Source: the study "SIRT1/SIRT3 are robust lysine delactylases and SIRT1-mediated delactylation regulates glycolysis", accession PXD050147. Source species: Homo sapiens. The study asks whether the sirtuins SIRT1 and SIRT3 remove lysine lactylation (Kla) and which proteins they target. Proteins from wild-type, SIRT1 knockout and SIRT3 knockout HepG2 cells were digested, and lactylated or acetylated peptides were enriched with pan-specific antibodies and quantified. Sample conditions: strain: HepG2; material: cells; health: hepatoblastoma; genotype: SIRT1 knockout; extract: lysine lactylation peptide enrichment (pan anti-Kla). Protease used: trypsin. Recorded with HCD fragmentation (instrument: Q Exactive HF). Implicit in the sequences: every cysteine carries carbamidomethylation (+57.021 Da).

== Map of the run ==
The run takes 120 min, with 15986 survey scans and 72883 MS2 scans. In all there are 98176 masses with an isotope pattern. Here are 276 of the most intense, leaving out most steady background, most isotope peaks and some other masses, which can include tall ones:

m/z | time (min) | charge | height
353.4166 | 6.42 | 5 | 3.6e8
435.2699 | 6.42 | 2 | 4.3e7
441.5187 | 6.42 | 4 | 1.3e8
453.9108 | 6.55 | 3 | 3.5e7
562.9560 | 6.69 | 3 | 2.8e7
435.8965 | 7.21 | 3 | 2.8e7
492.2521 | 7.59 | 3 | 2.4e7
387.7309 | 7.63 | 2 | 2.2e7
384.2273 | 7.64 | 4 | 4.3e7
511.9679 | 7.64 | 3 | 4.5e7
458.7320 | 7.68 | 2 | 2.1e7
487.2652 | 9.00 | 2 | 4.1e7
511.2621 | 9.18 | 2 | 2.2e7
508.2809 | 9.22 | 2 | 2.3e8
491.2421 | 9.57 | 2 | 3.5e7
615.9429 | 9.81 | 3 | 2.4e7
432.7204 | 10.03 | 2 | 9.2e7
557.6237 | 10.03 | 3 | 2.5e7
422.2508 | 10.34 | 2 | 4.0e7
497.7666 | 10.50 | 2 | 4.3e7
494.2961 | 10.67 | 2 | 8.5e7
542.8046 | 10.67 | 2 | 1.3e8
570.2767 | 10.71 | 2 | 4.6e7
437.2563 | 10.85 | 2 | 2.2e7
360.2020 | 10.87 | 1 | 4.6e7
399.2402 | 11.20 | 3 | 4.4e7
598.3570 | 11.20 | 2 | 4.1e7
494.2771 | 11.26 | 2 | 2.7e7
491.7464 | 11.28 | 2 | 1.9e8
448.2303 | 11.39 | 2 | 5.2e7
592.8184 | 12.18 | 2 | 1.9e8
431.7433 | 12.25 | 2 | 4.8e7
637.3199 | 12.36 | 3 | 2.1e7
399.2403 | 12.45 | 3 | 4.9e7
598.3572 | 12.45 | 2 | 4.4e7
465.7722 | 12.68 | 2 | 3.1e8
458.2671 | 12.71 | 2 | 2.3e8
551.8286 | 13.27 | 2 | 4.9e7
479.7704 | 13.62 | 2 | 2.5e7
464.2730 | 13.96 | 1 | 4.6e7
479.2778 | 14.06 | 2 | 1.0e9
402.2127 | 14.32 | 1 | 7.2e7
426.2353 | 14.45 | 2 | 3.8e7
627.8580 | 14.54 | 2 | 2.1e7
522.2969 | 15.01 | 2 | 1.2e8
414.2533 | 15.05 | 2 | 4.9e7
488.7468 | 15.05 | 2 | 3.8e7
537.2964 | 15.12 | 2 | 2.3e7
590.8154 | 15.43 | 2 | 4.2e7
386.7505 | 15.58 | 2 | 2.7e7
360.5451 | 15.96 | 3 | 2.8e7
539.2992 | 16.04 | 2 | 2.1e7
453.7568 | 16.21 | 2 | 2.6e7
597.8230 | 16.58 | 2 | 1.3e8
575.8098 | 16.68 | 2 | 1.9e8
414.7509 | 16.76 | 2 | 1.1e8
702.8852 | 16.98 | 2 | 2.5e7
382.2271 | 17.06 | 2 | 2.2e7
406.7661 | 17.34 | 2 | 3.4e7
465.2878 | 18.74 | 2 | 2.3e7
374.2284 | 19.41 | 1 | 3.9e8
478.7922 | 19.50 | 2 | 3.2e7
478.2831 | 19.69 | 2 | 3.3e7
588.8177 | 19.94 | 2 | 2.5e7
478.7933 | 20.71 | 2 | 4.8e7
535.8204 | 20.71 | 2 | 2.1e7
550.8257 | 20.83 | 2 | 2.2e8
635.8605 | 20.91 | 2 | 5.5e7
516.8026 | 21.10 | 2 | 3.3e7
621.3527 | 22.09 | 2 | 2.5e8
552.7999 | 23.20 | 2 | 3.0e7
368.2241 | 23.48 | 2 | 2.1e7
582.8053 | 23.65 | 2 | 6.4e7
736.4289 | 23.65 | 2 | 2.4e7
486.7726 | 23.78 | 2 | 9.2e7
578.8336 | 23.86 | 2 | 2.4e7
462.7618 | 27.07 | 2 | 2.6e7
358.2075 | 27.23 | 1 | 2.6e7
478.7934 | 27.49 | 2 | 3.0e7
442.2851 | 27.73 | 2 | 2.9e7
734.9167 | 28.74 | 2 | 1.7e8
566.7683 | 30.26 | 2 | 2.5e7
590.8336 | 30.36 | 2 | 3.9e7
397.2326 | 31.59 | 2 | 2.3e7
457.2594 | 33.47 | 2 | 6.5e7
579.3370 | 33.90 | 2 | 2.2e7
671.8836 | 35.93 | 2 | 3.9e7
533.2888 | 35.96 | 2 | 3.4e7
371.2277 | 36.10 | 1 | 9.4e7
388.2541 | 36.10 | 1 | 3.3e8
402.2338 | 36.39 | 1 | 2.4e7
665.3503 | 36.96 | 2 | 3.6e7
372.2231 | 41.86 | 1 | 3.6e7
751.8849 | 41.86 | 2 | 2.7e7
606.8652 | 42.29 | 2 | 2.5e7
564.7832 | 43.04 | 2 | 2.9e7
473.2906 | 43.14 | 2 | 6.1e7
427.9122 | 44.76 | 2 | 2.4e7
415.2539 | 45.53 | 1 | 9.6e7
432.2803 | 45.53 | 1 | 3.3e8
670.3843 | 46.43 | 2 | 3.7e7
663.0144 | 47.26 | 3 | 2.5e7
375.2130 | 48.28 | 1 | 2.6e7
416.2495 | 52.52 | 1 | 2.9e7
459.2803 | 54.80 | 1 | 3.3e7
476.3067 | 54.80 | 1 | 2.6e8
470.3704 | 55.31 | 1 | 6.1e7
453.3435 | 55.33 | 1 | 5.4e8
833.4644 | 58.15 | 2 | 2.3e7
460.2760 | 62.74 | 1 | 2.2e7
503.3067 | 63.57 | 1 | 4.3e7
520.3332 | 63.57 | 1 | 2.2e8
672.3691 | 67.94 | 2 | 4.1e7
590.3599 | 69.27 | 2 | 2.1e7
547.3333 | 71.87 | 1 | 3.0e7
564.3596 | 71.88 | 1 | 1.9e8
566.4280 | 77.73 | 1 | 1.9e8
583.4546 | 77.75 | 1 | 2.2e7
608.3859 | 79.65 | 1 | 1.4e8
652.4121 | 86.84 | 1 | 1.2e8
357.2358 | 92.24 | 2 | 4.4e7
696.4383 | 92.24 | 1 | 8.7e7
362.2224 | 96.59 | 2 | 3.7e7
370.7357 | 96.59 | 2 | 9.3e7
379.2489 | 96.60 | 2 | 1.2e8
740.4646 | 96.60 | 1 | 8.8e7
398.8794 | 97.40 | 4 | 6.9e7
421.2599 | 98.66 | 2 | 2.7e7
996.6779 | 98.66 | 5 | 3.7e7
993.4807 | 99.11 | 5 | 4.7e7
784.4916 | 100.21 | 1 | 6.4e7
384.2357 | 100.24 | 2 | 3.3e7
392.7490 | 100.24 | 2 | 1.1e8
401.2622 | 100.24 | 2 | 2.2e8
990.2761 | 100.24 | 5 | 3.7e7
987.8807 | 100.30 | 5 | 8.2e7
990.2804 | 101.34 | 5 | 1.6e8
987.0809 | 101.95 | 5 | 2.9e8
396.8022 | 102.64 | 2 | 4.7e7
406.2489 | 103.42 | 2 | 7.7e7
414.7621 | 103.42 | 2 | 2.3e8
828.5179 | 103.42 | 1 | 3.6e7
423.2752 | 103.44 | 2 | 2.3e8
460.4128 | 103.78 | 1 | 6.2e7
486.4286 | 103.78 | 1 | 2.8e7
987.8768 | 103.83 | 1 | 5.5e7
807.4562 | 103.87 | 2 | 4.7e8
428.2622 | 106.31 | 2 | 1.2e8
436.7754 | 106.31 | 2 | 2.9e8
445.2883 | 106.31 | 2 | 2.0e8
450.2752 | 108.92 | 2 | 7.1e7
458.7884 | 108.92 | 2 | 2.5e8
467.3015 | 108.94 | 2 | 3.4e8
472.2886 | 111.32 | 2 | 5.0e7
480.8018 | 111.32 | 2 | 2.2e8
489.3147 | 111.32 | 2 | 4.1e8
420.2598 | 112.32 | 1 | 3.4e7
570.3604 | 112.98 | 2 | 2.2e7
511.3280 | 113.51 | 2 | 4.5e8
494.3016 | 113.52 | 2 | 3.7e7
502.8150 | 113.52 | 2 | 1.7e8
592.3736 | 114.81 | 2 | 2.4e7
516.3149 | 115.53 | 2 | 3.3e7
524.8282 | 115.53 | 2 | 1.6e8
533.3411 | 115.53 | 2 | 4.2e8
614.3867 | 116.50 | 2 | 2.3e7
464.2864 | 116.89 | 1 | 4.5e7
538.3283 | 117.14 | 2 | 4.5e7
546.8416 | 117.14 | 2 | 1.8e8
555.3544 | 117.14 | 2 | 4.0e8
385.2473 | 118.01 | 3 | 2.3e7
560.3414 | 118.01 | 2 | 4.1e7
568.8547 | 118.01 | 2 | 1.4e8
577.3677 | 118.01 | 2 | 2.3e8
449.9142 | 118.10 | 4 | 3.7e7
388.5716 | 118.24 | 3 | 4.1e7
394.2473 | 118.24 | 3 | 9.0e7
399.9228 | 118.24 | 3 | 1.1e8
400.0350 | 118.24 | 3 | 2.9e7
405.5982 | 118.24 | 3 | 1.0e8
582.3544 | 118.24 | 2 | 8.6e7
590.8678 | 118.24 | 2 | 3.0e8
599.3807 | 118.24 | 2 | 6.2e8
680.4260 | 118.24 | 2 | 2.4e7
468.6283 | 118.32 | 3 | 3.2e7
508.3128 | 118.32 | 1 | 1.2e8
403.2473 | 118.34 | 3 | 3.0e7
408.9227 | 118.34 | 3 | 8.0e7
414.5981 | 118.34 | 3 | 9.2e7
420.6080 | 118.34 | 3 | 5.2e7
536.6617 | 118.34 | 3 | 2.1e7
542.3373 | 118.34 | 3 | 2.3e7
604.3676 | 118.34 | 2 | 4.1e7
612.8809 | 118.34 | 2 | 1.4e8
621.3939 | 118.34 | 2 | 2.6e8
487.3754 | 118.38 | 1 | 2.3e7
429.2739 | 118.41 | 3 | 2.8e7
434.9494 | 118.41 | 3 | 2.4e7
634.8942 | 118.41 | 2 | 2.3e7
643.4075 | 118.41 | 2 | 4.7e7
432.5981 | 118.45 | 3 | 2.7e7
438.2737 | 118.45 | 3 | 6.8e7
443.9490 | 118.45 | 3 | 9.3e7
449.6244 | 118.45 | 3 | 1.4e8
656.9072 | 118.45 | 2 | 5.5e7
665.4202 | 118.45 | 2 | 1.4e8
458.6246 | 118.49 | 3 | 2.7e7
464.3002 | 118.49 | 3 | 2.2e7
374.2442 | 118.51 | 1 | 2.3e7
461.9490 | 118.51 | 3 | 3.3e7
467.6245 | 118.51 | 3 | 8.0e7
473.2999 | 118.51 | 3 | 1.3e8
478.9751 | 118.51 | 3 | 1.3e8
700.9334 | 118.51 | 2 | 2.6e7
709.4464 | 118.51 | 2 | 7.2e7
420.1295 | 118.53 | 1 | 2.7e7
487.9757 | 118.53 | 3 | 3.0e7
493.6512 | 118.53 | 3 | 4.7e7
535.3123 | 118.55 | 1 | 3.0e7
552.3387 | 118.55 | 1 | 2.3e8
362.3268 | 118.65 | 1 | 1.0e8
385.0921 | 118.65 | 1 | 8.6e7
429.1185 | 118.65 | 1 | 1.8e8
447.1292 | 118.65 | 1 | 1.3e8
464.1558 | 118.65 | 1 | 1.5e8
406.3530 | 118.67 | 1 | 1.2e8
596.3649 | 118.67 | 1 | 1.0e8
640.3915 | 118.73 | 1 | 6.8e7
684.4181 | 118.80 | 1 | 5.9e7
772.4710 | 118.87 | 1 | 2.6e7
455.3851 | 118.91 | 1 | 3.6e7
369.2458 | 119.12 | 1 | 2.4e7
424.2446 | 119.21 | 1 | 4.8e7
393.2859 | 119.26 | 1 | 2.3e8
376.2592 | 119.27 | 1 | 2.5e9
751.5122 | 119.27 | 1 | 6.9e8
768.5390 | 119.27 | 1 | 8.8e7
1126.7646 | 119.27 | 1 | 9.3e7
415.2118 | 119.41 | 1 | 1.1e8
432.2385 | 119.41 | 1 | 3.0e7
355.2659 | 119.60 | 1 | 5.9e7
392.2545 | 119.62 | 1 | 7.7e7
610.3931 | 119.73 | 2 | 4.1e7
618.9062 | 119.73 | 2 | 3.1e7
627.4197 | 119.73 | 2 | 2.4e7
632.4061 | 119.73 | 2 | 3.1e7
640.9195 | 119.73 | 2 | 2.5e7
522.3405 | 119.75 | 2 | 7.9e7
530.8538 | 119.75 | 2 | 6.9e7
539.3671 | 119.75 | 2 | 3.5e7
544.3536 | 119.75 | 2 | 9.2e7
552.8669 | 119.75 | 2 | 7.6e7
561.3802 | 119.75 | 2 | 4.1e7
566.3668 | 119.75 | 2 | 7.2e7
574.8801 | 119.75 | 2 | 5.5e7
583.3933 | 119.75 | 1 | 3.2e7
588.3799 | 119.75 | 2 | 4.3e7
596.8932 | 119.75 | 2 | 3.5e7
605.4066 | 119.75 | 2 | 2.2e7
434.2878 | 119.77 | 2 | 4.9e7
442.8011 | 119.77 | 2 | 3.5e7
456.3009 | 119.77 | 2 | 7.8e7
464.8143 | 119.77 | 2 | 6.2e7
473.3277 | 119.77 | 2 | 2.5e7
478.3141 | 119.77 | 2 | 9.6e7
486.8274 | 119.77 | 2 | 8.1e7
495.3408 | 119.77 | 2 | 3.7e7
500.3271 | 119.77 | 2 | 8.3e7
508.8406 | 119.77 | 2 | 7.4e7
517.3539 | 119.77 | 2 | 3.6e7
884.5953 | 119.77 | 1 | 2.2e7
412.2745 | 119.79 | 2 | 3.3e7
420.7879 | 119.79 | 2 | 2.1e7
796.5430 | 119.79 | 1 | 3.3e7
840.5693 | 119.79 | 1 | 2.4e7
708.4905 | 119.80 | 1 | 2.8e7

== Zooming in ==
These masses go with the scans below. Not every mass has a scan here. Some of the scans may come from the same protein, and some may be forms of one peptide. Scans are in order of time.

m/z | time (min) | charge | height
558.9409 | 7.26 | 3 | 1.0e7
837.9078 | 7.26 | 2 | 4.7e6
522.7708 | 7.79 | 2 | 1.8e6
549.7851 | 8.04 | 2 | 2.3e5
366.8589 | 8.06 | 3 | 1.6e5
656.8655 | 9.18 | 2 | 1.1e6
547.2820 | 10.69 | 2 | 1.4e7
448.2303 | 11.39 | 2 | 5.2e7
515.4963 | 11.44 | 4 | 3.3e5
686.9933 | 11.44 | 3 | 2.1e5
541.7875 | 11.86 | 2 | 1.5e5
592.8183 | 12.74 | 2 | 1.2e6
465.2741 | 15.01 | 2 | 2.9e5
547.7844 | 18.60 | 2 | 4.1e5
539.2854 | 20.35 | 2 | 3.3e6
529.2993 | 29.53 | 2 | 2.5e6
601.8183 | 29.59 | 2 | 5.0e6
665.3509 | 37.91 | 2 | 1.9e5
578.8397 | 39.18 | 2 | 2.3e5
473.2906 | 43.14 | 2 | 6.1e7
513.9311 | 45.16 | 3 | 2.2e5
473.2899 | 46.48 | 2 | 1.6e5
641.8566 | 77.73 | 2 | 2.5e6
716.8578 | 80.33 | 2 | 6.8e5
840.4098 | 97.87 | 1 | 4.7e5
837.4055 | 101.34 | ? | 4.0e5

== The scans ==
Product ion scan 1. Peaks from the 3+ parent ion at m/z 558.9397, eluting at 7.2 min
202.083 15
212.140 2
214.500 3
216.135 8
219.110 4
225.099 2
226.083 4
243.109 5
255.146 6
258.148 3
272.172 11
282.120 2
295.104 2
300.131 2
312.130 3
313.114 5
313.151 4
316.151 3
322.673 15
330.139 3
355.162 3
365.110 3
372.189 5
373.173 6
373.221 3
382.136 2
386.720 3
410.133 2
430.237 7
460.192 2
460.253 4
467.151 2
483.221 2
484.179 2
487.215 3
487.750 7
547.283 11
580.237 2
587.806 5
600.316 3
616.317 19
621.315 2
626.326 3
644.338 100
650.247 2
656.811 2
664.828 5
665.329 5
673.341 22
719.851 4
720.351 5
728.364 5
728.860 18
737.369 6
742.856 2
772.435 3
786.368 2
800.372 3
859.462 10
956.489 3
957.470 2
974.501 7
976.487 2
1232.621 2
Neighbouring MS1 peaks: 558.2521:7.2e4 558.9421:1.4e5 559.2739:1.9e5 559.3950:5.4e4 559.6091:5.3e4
Top candidate: SNQNGK(lac)DSKPSSTPR
P(correct): 0.75
What each peak is:
ion	m/z
y2	272.172
y3	373.221
y4	460.253
y5	547.283
y6	644.338
y6^2	322.673
y7	772.435
y7^2	386.720
y8	859.462
y8^2	430.237
y9	974.501
y9^2	487.750
y10^2	587.806
y11^2	616.317
y12^2	673.341
y13^2	737.369
b2	202.083
b3	330.139
y2-NH3	255.146
y6-H2O	626.326
y9-H2O	956.489
y9-NH3	957.470
y12-NH3^2	664.828
y13-H2O^2	728.364
y13-NH3^2	728.860
b3-H2O	312.130
b3-NH3	313.114
b5-NH3	484.179
internal SK	216.135
internal NQ	243.109
internal GK(lac)	258.148
internal QNG	300.131
internal K(lac)D	316.151
internal NGK(lac)	372.189
internal GK(lac)D	373.173
internal NGK(lac)D	487.215
y12-NH3^2 13C	665.329

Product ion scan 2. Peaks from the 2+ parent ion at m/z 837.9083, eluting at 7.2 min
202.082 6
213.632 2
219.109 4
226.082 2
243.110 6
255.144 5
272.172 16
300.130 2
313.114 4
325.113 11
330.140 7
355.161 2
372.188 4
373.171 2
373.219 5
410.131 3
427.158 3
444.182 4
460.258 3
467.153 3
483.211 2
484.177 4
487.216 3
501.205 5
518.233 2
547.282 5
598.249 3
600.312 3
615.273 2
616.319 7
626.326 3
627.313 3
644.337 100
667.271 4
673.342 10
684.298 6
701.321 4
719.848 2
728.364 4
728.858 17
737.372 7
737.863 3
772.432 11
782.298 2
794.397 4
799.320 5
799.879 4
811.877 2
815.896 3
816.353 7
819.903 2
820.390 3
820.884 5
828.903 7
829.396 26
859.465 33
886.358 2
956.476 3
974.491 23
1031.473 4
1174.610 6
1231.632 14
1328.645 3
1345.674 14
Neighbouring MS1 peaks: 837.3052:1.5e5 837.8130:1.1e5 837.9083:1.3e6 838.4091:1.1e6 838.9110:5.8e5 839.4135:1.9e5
Top candidate: SNQNGK(lac)DSKPSSTPR
P(correct): 0.75
What each peak is:
ion	m/z
y2	272.172
y3	373.219
y4	460.258
y5	547.282
y6	644.337
y7	772.432
y8	859.465
y9	974.491
y10	1174.610
y11	1231.632
y11^2	616.319
y12	1345.674
y12^2	673.342
y13^2	737.372
y14^2	794.397
b2	202.082
b3	330.140
b4	444.182
b5	501.205
b6	701.321
b7	816.353
b9	1031.473
y2-NH3	255.144
y6-H2O	626.326
y6-NH3	627.313
y9-H2O	956.476
y12-NH3	1328.645
y13-H2O^2	728.364
y13-NH3^2	728.858
b3-NH3	313.114
b4-NH3	427.158
b5-NH3	484.177
b6-NH3	684.298
b7-NH3	799.320
b8-NH3	886.358
precursor-H2O^2	828.903
precursor-NH3^2	829.396
internal NQ	243.110
internal QNG	300.130
internal NGK(lac)	372.188
internal GK(lac)D	373.171
internal NGK(lac)D	487.216

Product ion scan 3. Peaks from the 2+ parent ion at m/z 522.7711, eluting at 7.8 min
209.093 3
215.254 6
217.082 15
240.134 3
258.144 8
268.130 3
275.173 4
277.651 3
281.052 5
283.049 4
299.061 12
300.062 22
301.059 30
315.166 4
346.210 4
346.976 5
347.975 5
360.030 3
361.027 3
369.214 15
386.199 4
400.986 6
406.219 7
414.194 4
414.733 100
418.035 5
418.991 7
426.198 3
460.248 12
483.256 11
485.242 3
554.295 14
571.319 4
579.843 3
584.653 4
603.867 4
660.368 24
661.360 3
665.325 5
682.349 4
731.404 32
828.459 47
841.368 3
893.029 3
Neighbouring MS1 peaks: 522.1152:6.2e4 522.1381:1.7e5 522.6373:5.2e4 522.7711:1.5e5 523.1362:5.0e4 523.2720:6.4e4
Top candidate: DTPAK(lac)NAQK
P(correct): 0.75
What each peak is:
ion	m/z
y2	275.173
y3	346.210
y4	460.248
y5	660.368
y6	731.404
y7	828.459
y7^2	414.733
b2	217.082
y2-NH3	258.144
y7-NH3^2	406.219
internal K(lac)N	315.166
internal PAK(lac)	369.214
internal PAK(lac)N	483.256
internal PAK(lac)NA	554.295
internal PAK(lac)NAQ	682.349

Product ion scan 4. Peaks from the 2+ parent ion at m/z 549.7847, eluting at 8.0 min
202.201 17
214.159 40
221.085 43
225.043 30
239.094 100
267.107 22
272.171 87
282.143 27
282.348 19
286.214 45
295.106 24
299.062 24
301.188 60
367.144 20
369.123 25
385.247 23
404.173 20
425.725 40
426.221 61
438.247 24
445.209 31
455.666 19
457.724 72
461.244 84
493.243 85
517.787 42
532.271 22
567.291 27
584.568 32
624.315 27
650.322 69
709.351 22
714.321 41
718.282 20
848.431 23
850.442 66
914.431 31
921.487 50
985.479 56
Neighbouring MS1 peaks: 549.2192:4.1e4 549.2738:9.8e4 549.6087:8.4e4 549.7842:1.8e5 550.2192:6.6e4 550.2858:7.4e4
Top candidate: IAK(lac)M(ox)EHGPK
P(correct): 0.90
What each peak is:
ion	m/z
y3	301.188
y4	438.247
y5	567.291
y6	714.321
y7	914.431
y7^2	457.724
y8	985.479
y8^2	493.243
b3	385.247
y6-CH4SO	650.322
y7-CH4SO	850.442
y7-CH4SO^2	425.725
y8-CH4SO	921.487
y8-CH4SO^2	461.244
precursor-CH4SO^2	517.787

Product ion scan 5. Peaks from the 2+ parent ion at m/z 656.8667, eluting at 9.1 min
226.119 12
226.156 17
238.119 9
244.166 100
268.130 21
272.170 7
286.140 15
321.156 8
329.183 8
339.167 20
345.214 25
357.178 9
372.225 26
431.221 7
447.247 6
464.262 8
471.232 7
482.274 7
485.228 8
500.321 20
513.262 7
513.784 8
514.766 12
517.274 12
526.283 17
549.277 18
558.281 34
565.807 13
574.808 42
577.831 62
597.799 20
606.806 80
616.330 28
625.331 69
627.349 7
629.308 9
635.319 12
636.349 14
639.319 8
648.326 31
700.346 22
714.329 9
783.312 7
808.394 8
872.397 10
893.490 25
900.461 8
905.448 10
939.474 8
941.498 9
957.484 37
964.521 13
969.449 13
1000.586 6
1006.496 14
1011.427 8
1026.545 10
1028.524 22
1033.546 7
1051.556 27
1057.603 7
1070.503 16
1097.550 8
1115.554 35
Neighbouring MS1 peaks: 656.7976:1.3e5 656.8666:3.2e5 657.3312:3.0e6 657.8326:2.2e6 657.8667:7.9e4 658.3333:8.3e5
Top candidate: SAPGGGSK(lac)VPQKK
P(correct): 0.35
What each peak is:
ion	m/z
y4	500.321
y9	1000.586
y10	1057.603
y11^2	577.831
b3-H2O	238.119
b12-H2O^2	574.808

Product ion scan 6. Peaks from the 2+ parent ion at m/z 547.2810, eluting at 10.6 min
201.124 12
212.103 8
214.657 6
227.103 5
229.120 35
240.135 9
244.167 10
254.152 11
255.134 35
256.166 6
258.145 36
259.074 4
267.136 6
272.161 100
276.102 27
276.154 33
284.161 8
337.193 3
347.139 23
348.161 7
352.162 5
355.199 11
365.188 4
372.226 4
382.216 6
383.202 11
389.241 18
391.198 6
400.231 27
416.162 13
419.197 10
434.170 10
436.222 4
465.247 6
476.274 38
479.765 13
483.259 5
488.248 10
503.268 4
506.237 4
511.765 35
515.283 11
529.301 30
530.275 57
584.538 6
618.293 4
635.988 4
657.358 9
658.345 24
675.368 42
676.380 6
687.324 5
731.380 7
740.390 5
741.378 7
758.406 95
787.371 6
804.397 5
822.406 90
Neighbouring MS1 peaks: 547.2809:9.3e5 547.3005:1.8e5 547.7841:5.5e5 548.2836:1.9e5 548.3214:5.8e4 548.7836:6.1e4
Top candidate: AK(lac)M(ox)QASIEK
P(correct): 0.75
What each peak is:
ion	m/z
y2	276.154
y3	389.241
y4	476.274
y6	675.368
y7	822.406
y8^2	511.765
b2	272.161
b3	419.197
b5	618.293
y2-H2O	258.145
y5-H2O	529.301
y6-H2O	657.358
y6-NH3	658.345
y7-CH4SO	758.406
y7-H2O	804.397
y8-CH4SO^2	479.765
b2-H2O	254.152
b2-NH3	255.134
b3-CH4SO	355.199
b4-CH4SO	483.259
a2	244.167
a3	391.198
precursor-CH4SO^2	515.283
internal SI	201.124
internal M(ox)Q	276.102
internal M(ox)QA	347.139
internal K(lac)M(ox)	348.161
internal M(ox)QAS	434.170

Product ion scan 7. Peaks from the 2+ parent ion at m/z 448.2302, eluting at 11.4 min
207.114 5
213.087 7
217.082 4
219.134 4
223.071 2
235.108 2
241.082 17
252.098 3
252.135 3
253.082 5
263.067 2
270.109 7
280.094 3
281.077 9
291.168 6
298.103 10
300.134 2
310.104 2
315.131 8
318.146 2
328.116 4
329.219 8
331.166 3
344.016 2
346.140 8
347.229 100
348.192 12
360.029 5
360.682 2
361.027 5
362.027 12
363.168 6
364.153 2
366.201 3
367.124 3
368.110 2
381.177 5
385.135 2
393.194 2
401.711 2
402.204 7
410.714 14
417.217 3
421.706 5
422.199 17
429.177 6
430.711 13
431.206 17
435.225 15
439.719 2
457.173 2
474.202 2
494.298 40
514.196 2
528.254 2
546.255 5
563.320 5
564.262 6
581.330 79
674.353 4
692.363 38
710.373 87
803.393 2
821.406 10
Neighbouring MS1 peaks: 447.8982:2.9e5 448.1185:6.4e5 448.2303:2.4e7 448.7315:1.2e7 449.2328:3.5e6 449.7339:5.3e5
Top candidate: GQESFKK(lac)
P(correct): 0.80
Also possible: GQESFK(lac)K (confidence 0.10)
Too few site-determining ions to place the modification firmly.
What each peak is for the leading candidate:
ion	m/z
y1	219.134
y2	347.229
y3	494.298
y4	581.330
y4^2	291.168
y5	710.373
b3	315.131
y2-H2O	329.219
y4-H2O	563.320
y5-H2O	692.363
y6-NH3	821.406
y6-H2O^2	410.714
b3-NH3	298.103
b4-NH3	385.135
precursor-NH3^2	439.719
internal SF-CO	207.114
internal ES	217.082
internal SF	235.108
internal ESF-H2O	346.140
internal ESF	364.153

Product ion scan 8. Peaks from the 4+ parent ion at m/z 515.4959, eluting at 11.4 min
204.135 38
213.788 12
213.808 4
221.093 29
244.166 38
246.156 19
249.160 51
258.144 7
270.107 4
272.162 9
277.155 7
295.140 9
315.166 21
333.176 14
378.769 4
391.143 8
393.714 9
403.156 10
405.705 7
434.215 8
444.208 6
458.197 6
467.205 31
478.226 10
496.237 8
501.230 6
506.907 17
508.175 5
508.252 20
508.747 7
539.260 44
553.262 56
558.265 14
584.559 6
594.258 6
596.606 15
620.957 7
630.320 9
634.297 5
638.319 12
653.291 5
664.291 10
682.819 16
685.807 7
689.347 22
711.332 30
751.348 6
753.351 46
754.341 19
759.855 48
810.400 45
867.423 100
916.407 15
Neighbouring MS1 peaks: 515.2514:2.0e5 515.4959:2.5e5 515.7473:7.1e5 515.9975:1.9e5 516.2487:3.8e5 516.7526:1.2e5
Top candidate: K(lac)ADGPPGPHDGGDRPSAEAR
P(correct): 0.85
What each peak is:
ion	m/z
y2	246.156
y6	630.320
y7^2	393.714
y10^2	508.252
y12^2	634.297
y13^2	682.819
y14^2	711.332
y15^2	759.855
y15^3	506.907
y16^3	539.260
y17^3	558.265
y18^3	596.606
b2	272.162
b4	444.208
b6	638.319
y15-NH3^2	751.348
a2	244.166
internal DGP	270.107

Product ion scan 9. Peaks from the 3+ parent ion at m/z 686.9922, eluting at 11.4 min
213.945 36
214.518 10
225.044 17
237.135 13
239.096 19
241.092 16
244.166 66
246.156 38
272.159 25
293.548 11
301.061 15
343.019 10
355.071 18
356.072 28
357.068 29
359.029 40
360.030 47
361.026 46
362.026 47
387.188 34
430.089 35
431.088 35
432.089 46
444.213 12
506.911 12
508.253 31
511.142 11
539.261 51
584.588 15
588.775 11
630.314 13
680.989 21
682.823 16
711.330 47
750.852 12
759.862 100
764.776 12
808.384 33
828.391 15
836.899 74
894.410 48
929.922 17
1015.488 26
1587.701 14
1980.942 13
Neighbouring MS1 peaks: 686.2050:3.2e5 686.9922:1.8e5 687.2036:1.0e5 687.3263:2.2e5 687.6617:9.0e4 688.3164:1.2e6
The same neutral mass as scan 8, at another charge and at about the same time. Shared peaks include scan 8's b2, b4, y2, y6, y10^2, y13^2, y14^2 and y15^2.
Top candidate: K(lac)ADGPPGPHDGGDRPSAEAR
P(correct): 0.90
What each peak is:
ion	m/z
y2	246.156
y6	630.314
y10	1015.488
y10^2	508.253
y13^2	682.823
y14^2	711.330
y15^2	759.862
y16^2	808.384
y17^2	836.899
y18^2	894.410
y19^2	929.922
b2	272.159
b3	387.188
b4	444.213
y15-H2O^2	750.852
y17-NH3^2	828.391
a2	244.166
precursor-H2O^3	680.989

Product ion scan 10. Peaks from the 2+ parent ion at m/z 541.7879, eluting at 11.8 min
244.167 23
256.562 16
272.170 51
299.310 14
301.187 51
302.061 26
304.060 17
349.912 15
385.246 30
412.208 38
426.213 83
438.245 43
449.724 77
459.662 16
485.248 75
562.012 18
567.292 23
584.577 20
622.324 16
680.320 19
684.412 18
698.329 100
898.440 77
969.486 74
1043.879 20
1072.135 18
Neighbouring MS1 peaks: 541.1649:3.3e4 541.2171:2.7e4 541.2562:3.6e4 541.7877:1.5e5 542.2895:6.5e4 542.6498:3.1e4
Against scan 4, the neutral mass is about 15.99 Da lighter. Recurring here: that scan's b3, y3, y4 and y5. Shifted by that mass, divided by the ion's charge: scan 4's y6 to 698.329, y7 to 898.440, y7^2 to 449.724, y8 to 969.486, y8^2 to 485.248.
Top candidate: IAK(lac)MEHGPK
P(correct): 0.90
What each peak is:
ion	m/z
y2	244.167
y3	301.187
y4	438.245
y5	567.292
y6	698.329
y7	898.440
y7^2	449.724
y8	969.486
y8^2	485.248
b3	385.246
y6-H2O	680.320

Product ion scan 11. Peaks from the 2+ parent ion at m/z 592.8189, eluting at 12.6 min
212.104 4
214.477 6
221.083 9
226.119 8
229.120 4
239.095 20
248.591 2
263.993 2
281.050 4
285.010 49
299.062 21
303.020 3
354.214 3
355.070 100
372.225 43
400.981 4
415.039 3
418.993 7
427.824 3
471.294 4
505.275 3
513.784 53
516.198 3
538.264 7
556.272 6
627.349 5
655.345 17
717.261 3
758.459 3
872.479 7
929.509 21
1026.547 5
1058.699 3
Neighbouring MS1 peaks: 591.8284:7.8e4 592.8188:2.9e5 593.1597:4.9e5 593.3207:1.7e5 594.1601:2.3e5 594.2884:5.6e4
Top candidate: SAPGGGSK(lac)VPQK
P(correct): 0.40
What each peak is:
ion	m/z
y3	372.225
y4	471.294
y8	872.479
y9	929.509
y10^2	513.784
y3-H2O	354.214
y10-NH3^2	505.275
internal PGG	212.104
internal APG	226.119
internal PGGGSK(lac)	556.272

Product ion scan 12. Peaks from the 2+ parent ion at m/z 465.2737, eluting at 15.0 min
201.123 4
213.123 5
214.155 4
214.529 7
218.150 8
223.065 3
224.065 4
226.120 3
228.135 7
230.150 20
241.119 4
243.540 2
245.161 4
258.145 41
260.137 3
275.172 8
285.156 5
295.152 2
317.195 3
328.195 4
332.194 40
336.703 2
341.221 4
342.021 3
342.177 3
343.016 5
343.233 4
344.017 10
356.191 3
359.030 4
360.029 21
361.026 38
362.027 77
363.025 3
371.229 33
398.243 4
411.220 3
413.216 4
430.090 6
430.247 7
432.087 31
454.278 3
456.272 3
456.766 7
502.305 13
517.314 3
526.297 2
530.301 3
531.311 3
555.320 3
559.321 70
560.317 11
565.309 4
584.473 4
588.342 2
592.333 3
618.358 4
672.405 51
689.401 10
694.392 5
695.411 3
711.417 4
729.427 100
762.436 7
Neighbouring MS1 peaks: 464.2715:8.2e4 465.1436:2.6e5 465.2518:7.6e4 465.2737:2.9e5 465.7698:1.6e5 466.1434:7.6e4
Top candidate: K(lac)GIPSSLR
P(correct): 0.85
What each peak is:
ion	m/z
y5	559.321
y6	672.405
y6^2	336.703
y7	729.427
b2	258.145
b3	371.229
b5	555.320
y6-NH3^2	328.195
y7-H2O	711.417
b2-NH3	241.119
a2	230.150
a3	343.233
precursor-H2O^2	456.272
precursor-NH3^2	456.766
internal SL	201.123

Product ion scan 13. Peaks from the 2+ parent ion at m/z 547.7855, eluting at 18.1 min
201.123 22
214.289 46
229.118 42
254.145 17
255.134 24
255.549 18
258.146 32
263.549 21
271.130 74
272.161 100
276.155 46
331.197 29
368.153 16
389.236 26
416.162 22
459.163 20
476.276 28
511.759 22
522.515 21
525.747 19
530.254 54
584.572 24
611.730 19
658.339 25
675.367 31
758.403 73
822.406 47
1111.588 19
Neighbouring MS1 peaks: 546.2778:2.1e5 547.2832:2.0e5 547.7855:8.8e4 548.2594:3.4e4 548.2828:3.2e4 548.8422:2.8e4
Top candidate: AK(lac)M(ox)QASIEK selected as M+1
P(correct): 0.90
What each peak is:
ion	m/z
y2	276.155
y3	389.236
y4	476.276
y6	675.367
y7	822.406
y8^2	511.759
b2	272.161
y2-H2O	258.146
y6-NH3	658.339
y7-CH4SO	758.403
b2-H2O	254.145
b2-NH3	255.134
internal SI	201.123

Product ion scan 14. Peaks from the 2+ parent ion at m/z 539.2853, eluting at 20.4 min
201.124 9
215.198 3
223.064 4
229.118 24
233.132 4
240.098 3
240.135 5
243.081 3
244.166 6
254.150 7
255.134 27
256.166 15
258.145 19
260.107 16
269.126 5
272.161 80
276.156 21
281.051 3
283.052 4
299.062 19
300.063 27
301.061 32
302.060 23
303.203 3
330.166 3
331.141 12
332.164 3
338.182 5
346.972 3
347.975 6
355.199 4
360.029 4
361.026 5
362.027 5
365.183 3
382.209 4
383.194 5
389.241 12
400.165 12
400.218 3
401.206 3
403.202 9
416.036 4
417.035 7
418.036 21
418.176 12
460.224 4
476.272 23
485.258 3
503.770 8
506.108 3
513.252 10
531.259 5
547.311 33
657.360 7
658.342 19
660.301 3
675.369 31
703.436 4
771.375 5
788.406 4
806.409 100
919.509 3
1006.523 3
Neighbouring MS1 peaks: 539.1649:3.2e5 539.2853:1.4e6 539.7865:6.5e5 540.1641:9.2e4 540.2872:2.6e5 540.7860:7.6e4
Top candidate: AK(lac)MQASIEK
P(correct): 0.75
What each peak is:
ion	m/z
y2	276.156
y3	389.241
y4	476.272
y5	547.311
y6	675.369
y7	806.409
y8	1006.523
y8^2	503.770
b2	272.161
b3	403.202
b4	531.259
y2-H2O	258.145
y6-H2O	657.360
y6-NH3	658.342
y7-H2O	788.406
b2-H2O	254.150
b2-NH3	255.134
b4-H2O	513.252
a2	244.166
internal SI	201.124
internal MQ	260.107
internal SIE	330.166
internal MQA	331.141
internal K(lac)M	332.164
internal QASI	400.218
internal ASIE	401.206
internal MQAS	418.176
internal K(lac)MQ	460.224

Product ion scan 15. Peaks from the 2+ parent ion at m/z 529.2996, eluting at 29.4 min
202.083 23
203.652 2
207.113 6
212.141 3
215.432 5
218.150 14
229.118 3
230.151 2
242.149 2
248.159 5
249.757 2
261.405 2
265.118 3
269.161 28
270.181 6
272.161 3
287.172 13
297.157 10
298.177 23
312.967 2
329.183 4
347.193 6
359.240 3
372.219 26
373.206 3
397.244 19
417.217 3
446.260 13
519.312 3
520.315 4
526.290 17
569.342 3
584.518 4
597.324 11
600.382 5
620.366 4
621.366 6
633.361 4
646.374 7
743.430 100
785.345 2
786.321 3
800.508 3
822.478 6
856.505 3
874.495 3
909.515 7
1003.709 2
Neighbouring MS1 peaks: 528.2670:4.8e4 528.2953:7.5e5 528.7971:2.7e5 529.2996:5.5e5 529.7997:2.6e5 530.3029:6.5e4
Top candidate: GGSLPK(lac)VEAK
P(correct): 0.75
What each peak is:
ion	m/z
y2	218.150
y3	347.193
y4	446.260
y5	646.374
y6	743.430
y6^2	372.219
y7	856.505
b3	202.083
y3-H2O	329.183
b4-H2O	297.157
internal VE	229.118
internal PK(lac)-CO	270.181
internal PK(lac)	298.177
internal PK(lac)V	397.244
internal PK(lac)VE	526.290
internal PK(lac)VEA	597.324

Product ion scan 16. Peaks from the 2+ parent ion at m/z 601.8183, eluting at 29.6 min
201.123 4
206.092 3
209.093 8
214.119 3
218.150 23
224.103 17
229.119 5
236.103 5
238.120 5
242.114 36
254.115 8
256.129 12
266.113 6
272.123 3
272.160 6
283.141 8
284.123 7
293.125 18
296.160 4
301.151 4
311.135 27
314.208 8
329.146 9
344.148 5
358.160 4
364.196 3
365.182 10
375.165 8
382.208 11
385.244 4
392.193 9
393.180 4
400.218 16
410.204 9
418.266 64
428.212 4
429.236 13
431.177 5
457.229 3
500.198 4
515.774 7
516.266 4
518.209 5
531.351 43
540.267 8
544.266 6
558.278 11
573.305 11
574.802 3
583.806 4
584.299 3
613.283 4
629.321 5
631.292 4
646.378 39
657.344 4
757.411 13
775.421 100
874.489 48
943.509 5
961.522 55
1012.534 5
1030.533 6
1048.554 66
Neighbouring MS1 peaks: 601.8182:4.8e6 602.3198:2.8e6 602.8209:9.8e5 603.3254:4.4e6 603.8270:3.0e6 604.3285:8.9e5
Top candidate: GPSSVEDIK(lac)AK
P(correct): 0.75
What each peak is:
ion	m/z
y2	218.150
y3	418.266
y4	531.351
y5	646.378
y6	775.421
y7	874.489
y8	961.522
y9	1048.554
y10^2	573.305
b3	242.114
b4	329.146
b5	428.212
y2-NH3	201.123
y6-H2O	757.411
y7-NH3^2	429.236
y8-H2O	943.509
y9-H2O^2	515.774
y9-NH3^2	516.266
b3-H2O	224.103
b4-H2O	311.135
b5-H2O	410.204
a3	214.119
a4	301.151
a5	400.218
internal VE	229.119
internal PSS-H2O	254.115
internal PSS	272.123
internal K(lac)A	272.160
internal IK(lac)	314.208
internal VED	344.148
internal EDI	358.160
internal IK(lac)A	385.244
internal SVED	431.177
internal VEDI	457.229
internal EDIK(lac)	558.278

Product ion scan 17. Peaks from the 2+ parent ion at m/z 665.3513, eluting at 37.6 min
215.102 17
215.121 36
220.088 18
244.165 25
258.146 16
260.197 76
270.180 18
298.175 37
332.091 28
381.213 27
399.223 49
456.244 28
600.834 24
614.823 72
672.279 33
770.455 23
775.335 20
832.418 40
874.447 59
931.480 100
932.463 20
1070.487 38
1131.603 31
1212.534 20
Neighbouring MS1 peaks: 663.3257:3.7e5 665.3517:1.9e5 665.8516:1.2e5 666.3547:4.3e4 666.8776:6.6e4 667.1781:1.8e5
Top candidate: TPK(lac)GPSSVEDIK
P(correct): 0.40
What each peak is:
ion	m/z
y2	260.197
y8	874.447
y9	931.480
y10	1131.603
y11^2	614.823
b3	399.223
b4	456.244
b10	1070.487
b3-H2O	381.213
internal K(lac)G	258.146
internal PK(lac)-CO	270.180
internal PK(lac)	298.175

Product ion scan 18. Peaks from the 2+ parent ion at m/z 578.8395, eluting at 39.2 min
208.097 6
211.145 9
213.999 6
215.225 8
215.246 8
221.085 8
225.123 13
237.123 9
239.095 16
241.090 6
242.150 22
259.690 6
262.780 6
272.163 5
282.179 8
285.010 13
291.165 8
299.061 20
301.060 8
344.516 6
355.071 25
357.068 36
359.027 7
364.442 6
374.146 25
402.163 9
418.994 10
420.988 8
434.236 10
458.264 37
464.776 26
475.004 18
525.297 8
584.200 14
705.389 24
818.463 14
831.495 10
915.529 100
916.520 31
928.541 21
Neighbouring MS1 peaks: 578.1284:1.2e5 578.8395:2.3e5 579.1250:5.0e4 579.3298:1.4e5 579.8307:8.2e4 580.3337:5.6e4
Top candidate: IQPLAK(lac)ATSR
P(correct): 0.40
What each peak is:
ion	m/z
y4	434.236
y6	705.389
y7	818.463
y8	915.529
y8^2	458.264
b2	242.150
b2-NH3	225.123
internal PLA	282.179

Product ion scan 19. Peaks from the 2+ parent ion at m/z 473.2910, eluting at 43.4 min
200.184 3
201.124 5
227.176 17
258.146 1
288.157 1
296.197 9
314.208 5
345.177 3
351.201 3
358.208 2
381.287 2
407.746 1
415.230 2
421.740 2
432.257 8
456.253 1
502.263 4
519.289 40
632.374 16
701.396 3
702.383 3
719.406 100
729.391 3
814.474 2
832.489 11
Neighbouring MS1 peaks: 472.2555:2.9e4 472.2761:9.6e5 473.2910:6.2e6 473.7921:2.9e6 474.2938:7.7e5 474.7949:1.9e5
Top candidate: LLSISGK(lac)R
P(correct): 0.75
What each peak is:
ion	m/z
y3	432.257
y4	519.289
y5	632.374
y6	719.406
y7	832.489
b2	227.176
b3	314.208
y2-NH3	358.208
y3-NH3	415.230
y4-NH3	502.263
y6-H2O	701.396
y6-NH3	702.383
y6-H2O^2	351.201
y7-H2O	814.474
y7-H2O^2	407.746
b3-H2O	296.197
internal LS	201.124
internal GK(lac)	258.146
internal SIS	288.157
internal SGK(lac)	345.177

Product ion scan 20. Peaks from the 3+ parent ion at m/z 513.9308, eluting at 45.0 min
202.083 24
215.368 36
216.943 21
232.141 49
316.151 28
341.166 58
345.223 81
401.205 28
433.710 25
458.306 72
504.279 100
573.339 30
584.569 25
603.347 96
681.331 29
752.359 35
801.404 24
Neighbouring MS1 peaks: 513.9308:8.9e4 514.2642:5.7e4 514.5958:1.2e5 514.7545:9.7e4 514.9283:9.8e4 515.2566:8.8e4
Top candidate: K(lac)DLHDANTDLIGR
P(correct): 0.90
What each peak is:
ion	m/z
y2	232.141
y3	345.223
y4	458.306
y5	573.339
b2	316.151
b5	681.331
b5^2	341.166
b6	752.359
b7^2	433.710

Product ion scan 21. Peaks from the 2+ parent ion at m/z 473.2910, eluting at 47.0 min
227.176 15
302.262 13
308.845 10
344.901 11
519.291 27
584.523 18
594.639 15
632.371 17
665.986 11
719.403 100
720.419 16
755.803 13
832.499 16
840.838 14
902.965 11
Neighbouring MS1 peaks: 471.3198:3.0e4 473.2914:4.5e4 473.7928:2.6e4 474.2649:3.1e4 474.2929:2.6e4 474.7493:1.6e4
Top candidate: LLSISGK(lac)R
P(correct): 0.70
What each peak is:
ion	m/z
y4	519.291
y5	632.371
y6	719.403
y7	832.499
b2	227.176

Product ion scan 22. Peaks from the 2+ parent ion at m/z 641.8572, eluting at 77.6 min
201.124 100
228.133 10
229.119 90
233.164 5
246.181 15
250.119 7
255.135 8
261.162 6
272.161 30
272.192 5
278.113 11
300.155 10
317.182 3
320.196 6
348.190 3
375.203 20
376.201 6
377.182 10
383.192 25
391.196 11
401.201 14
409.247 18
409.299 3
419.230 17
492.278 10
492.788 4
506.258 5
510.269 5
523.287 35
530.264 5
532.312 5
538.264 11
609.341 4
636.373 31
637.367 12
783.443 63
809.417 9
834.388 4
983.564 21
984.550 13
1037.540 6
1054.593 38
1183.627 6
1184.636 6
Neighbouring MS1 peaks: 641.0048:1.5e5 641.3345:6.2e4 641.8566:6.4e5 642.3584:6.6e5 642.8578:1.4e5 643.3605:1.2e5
Top candidate: VEAK(lac)FINYVK
P(correct): 0.75
What each peak is:
ion	m/z
y2	246.181
y3	409.247
y4	523.287
y5	636.373
y6	783.443
y7	983.564
y7^2	492.278
y8	1054.593
y9	1183.627
b2	229.119
b3	300.155
b8	1037.540
y4-NH3	506.258
b8-H2O^2	510.269
a2	201.124
a3	272.161
internal IN	228.133
internal FI-CO	233.164
internal NY-CO	250.119
internal FI	261.162
internal NY	278.113
internal K(lac)F-CO	320.196
internal K(lac)F	348.190
internal FIN	375.203
internal NYV	377.182
internal EAK(lac)-H2O	383.192
internal INY	391.196
internal EAK(lac)	401.201
internal AK(lac)F	419.230
internal AK(lac)FI	532.312
internal FINY	538.264
y9 13C	1184.636

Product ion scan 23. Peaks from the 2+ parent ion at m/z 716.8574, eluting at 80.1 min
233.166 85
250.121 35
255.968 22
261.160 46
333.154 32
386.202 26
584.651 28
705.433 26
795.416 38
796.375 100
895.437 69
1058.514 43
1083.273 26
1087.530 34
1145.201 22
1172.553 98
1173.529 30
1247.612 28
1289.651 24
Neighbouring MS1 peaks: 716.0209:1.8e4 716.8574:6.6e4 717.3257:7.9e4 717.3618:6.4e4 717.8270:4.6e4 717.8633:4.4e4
Top candidate: FINYVK(lac)NCFR
P(correct): 0.40
What each peak is:
ion	m/z
y5	796.375
y6	895.437
y7	1058.514
y8	1172.553
b2	261.160
a2	233.166

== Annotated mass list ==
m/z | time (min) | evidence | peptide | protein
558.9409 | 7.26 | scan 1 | SNQNGK(lac)DSKPSSTPR (uncertain) | NPM1, if the peptide is right
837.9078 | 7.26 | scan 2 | SNQNGK(lac)DSKPSSTPR (uncertain) | NPM1, if the peptide is right
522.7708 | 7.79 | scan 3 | DTPAK(lac)NAQK (uncertain) | NPM1, if the peptide is right
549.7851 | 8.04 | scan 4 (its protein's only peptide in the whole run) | IAK(lac)M(ox)EHGPK | SRFBP1 (rests on one peptide)
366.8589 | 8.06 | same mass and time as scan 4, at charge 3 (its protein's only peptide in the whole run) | IAK(lac)M(ox)EHGPK | SRFBP1 (rests on one peptide)
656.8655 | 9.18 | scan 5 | SAPGGGSK(lac)VPQKK (only a guess) | NPM1, if the peptide is right
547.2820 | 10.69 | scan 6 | AK(lac)M(ox)QASIEK (uncertain) | NPM1, if the peptide is right
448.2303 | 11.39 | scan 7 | GQESFKK(lac) (site uncertain) | NPM1
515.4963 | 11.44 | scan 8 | K(lac)ADGPPGPHDGGDRPSAEAR | TBC1D10B
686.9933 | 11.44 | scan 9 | K(lac)ADGPPGPHDGGDRPSAEAR | TBC1D10B
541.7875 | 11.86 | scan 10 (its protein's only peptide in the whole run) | IAK(lac)MEHGPK | SRFBP1 (rests on one peptide)
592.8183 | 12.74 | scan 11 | SAPGGGSK(lac)VPQK (only a guess) | NPM1, if the peptide is right
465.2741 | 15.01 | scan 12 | K(lac)GIPSSLR | TBC1D10B
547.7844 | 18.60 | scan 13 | AK(lac)M(ox)QASIEK selected as M+1 | NPM1
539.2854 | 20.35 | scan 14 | AK(lac)MQASIEK (uncertain) | NPM1, if the peptide is right
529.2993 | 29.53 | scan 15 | GGSLPK(lac)VEAK (uncertain) | NPM1, if the peptide is right
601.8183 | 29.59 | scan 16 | GPSSVEDIK(lac)AK (uncertain) | NPM1, if the peptide is right
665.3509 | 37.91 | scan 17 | TPK(lac)GPSSVEDIK (only a guess) | NPM1, if the peptide is right
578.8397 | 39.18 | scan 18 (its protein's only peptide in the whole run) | IQPLAK(lac)ATSR (only a guess) | GART, if the peptide is right (rests on one peptide)
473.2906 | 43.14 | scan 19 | LLSISGK(lac)R (uncertain) | NPM1, if the peptide is right
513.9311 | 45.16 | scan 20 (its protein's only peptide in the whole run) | K(lac)DLHDANTDLIGR | SLC16A1 (rests on one peptide)
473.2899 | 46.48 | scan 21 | LLSISGK(lac)R (uncertain) | NPM1, if the peptide is right
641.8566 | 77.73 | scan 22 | VEAK(lac)FINYVK (uncertain) | NPM1, if the peptide is right
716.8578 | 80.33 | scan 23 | FINYVK(lac)NCFR (only a guess) | NPM1, if the peptide is right
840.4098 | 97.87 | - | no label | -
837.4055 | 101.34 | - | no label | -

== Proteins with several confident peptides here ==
- Scans 7 and 13: 2 peptides of Nucleophosmin (NPM1, P06748). These scans cover residues 224-230 and 249-257 of its 294 residues. Scans 1, 2, 3, 5, 6, 11, 14, 15, 16, 17, 19, 21, 22 and 23 may belong here too.
- Scans 8, 9 and 12: 2 peptides of TBC1 domain family member 10B (TBC1D10B, Q4KMP7). These scans cover residues 359-366 and 784-803 of its 808 residues.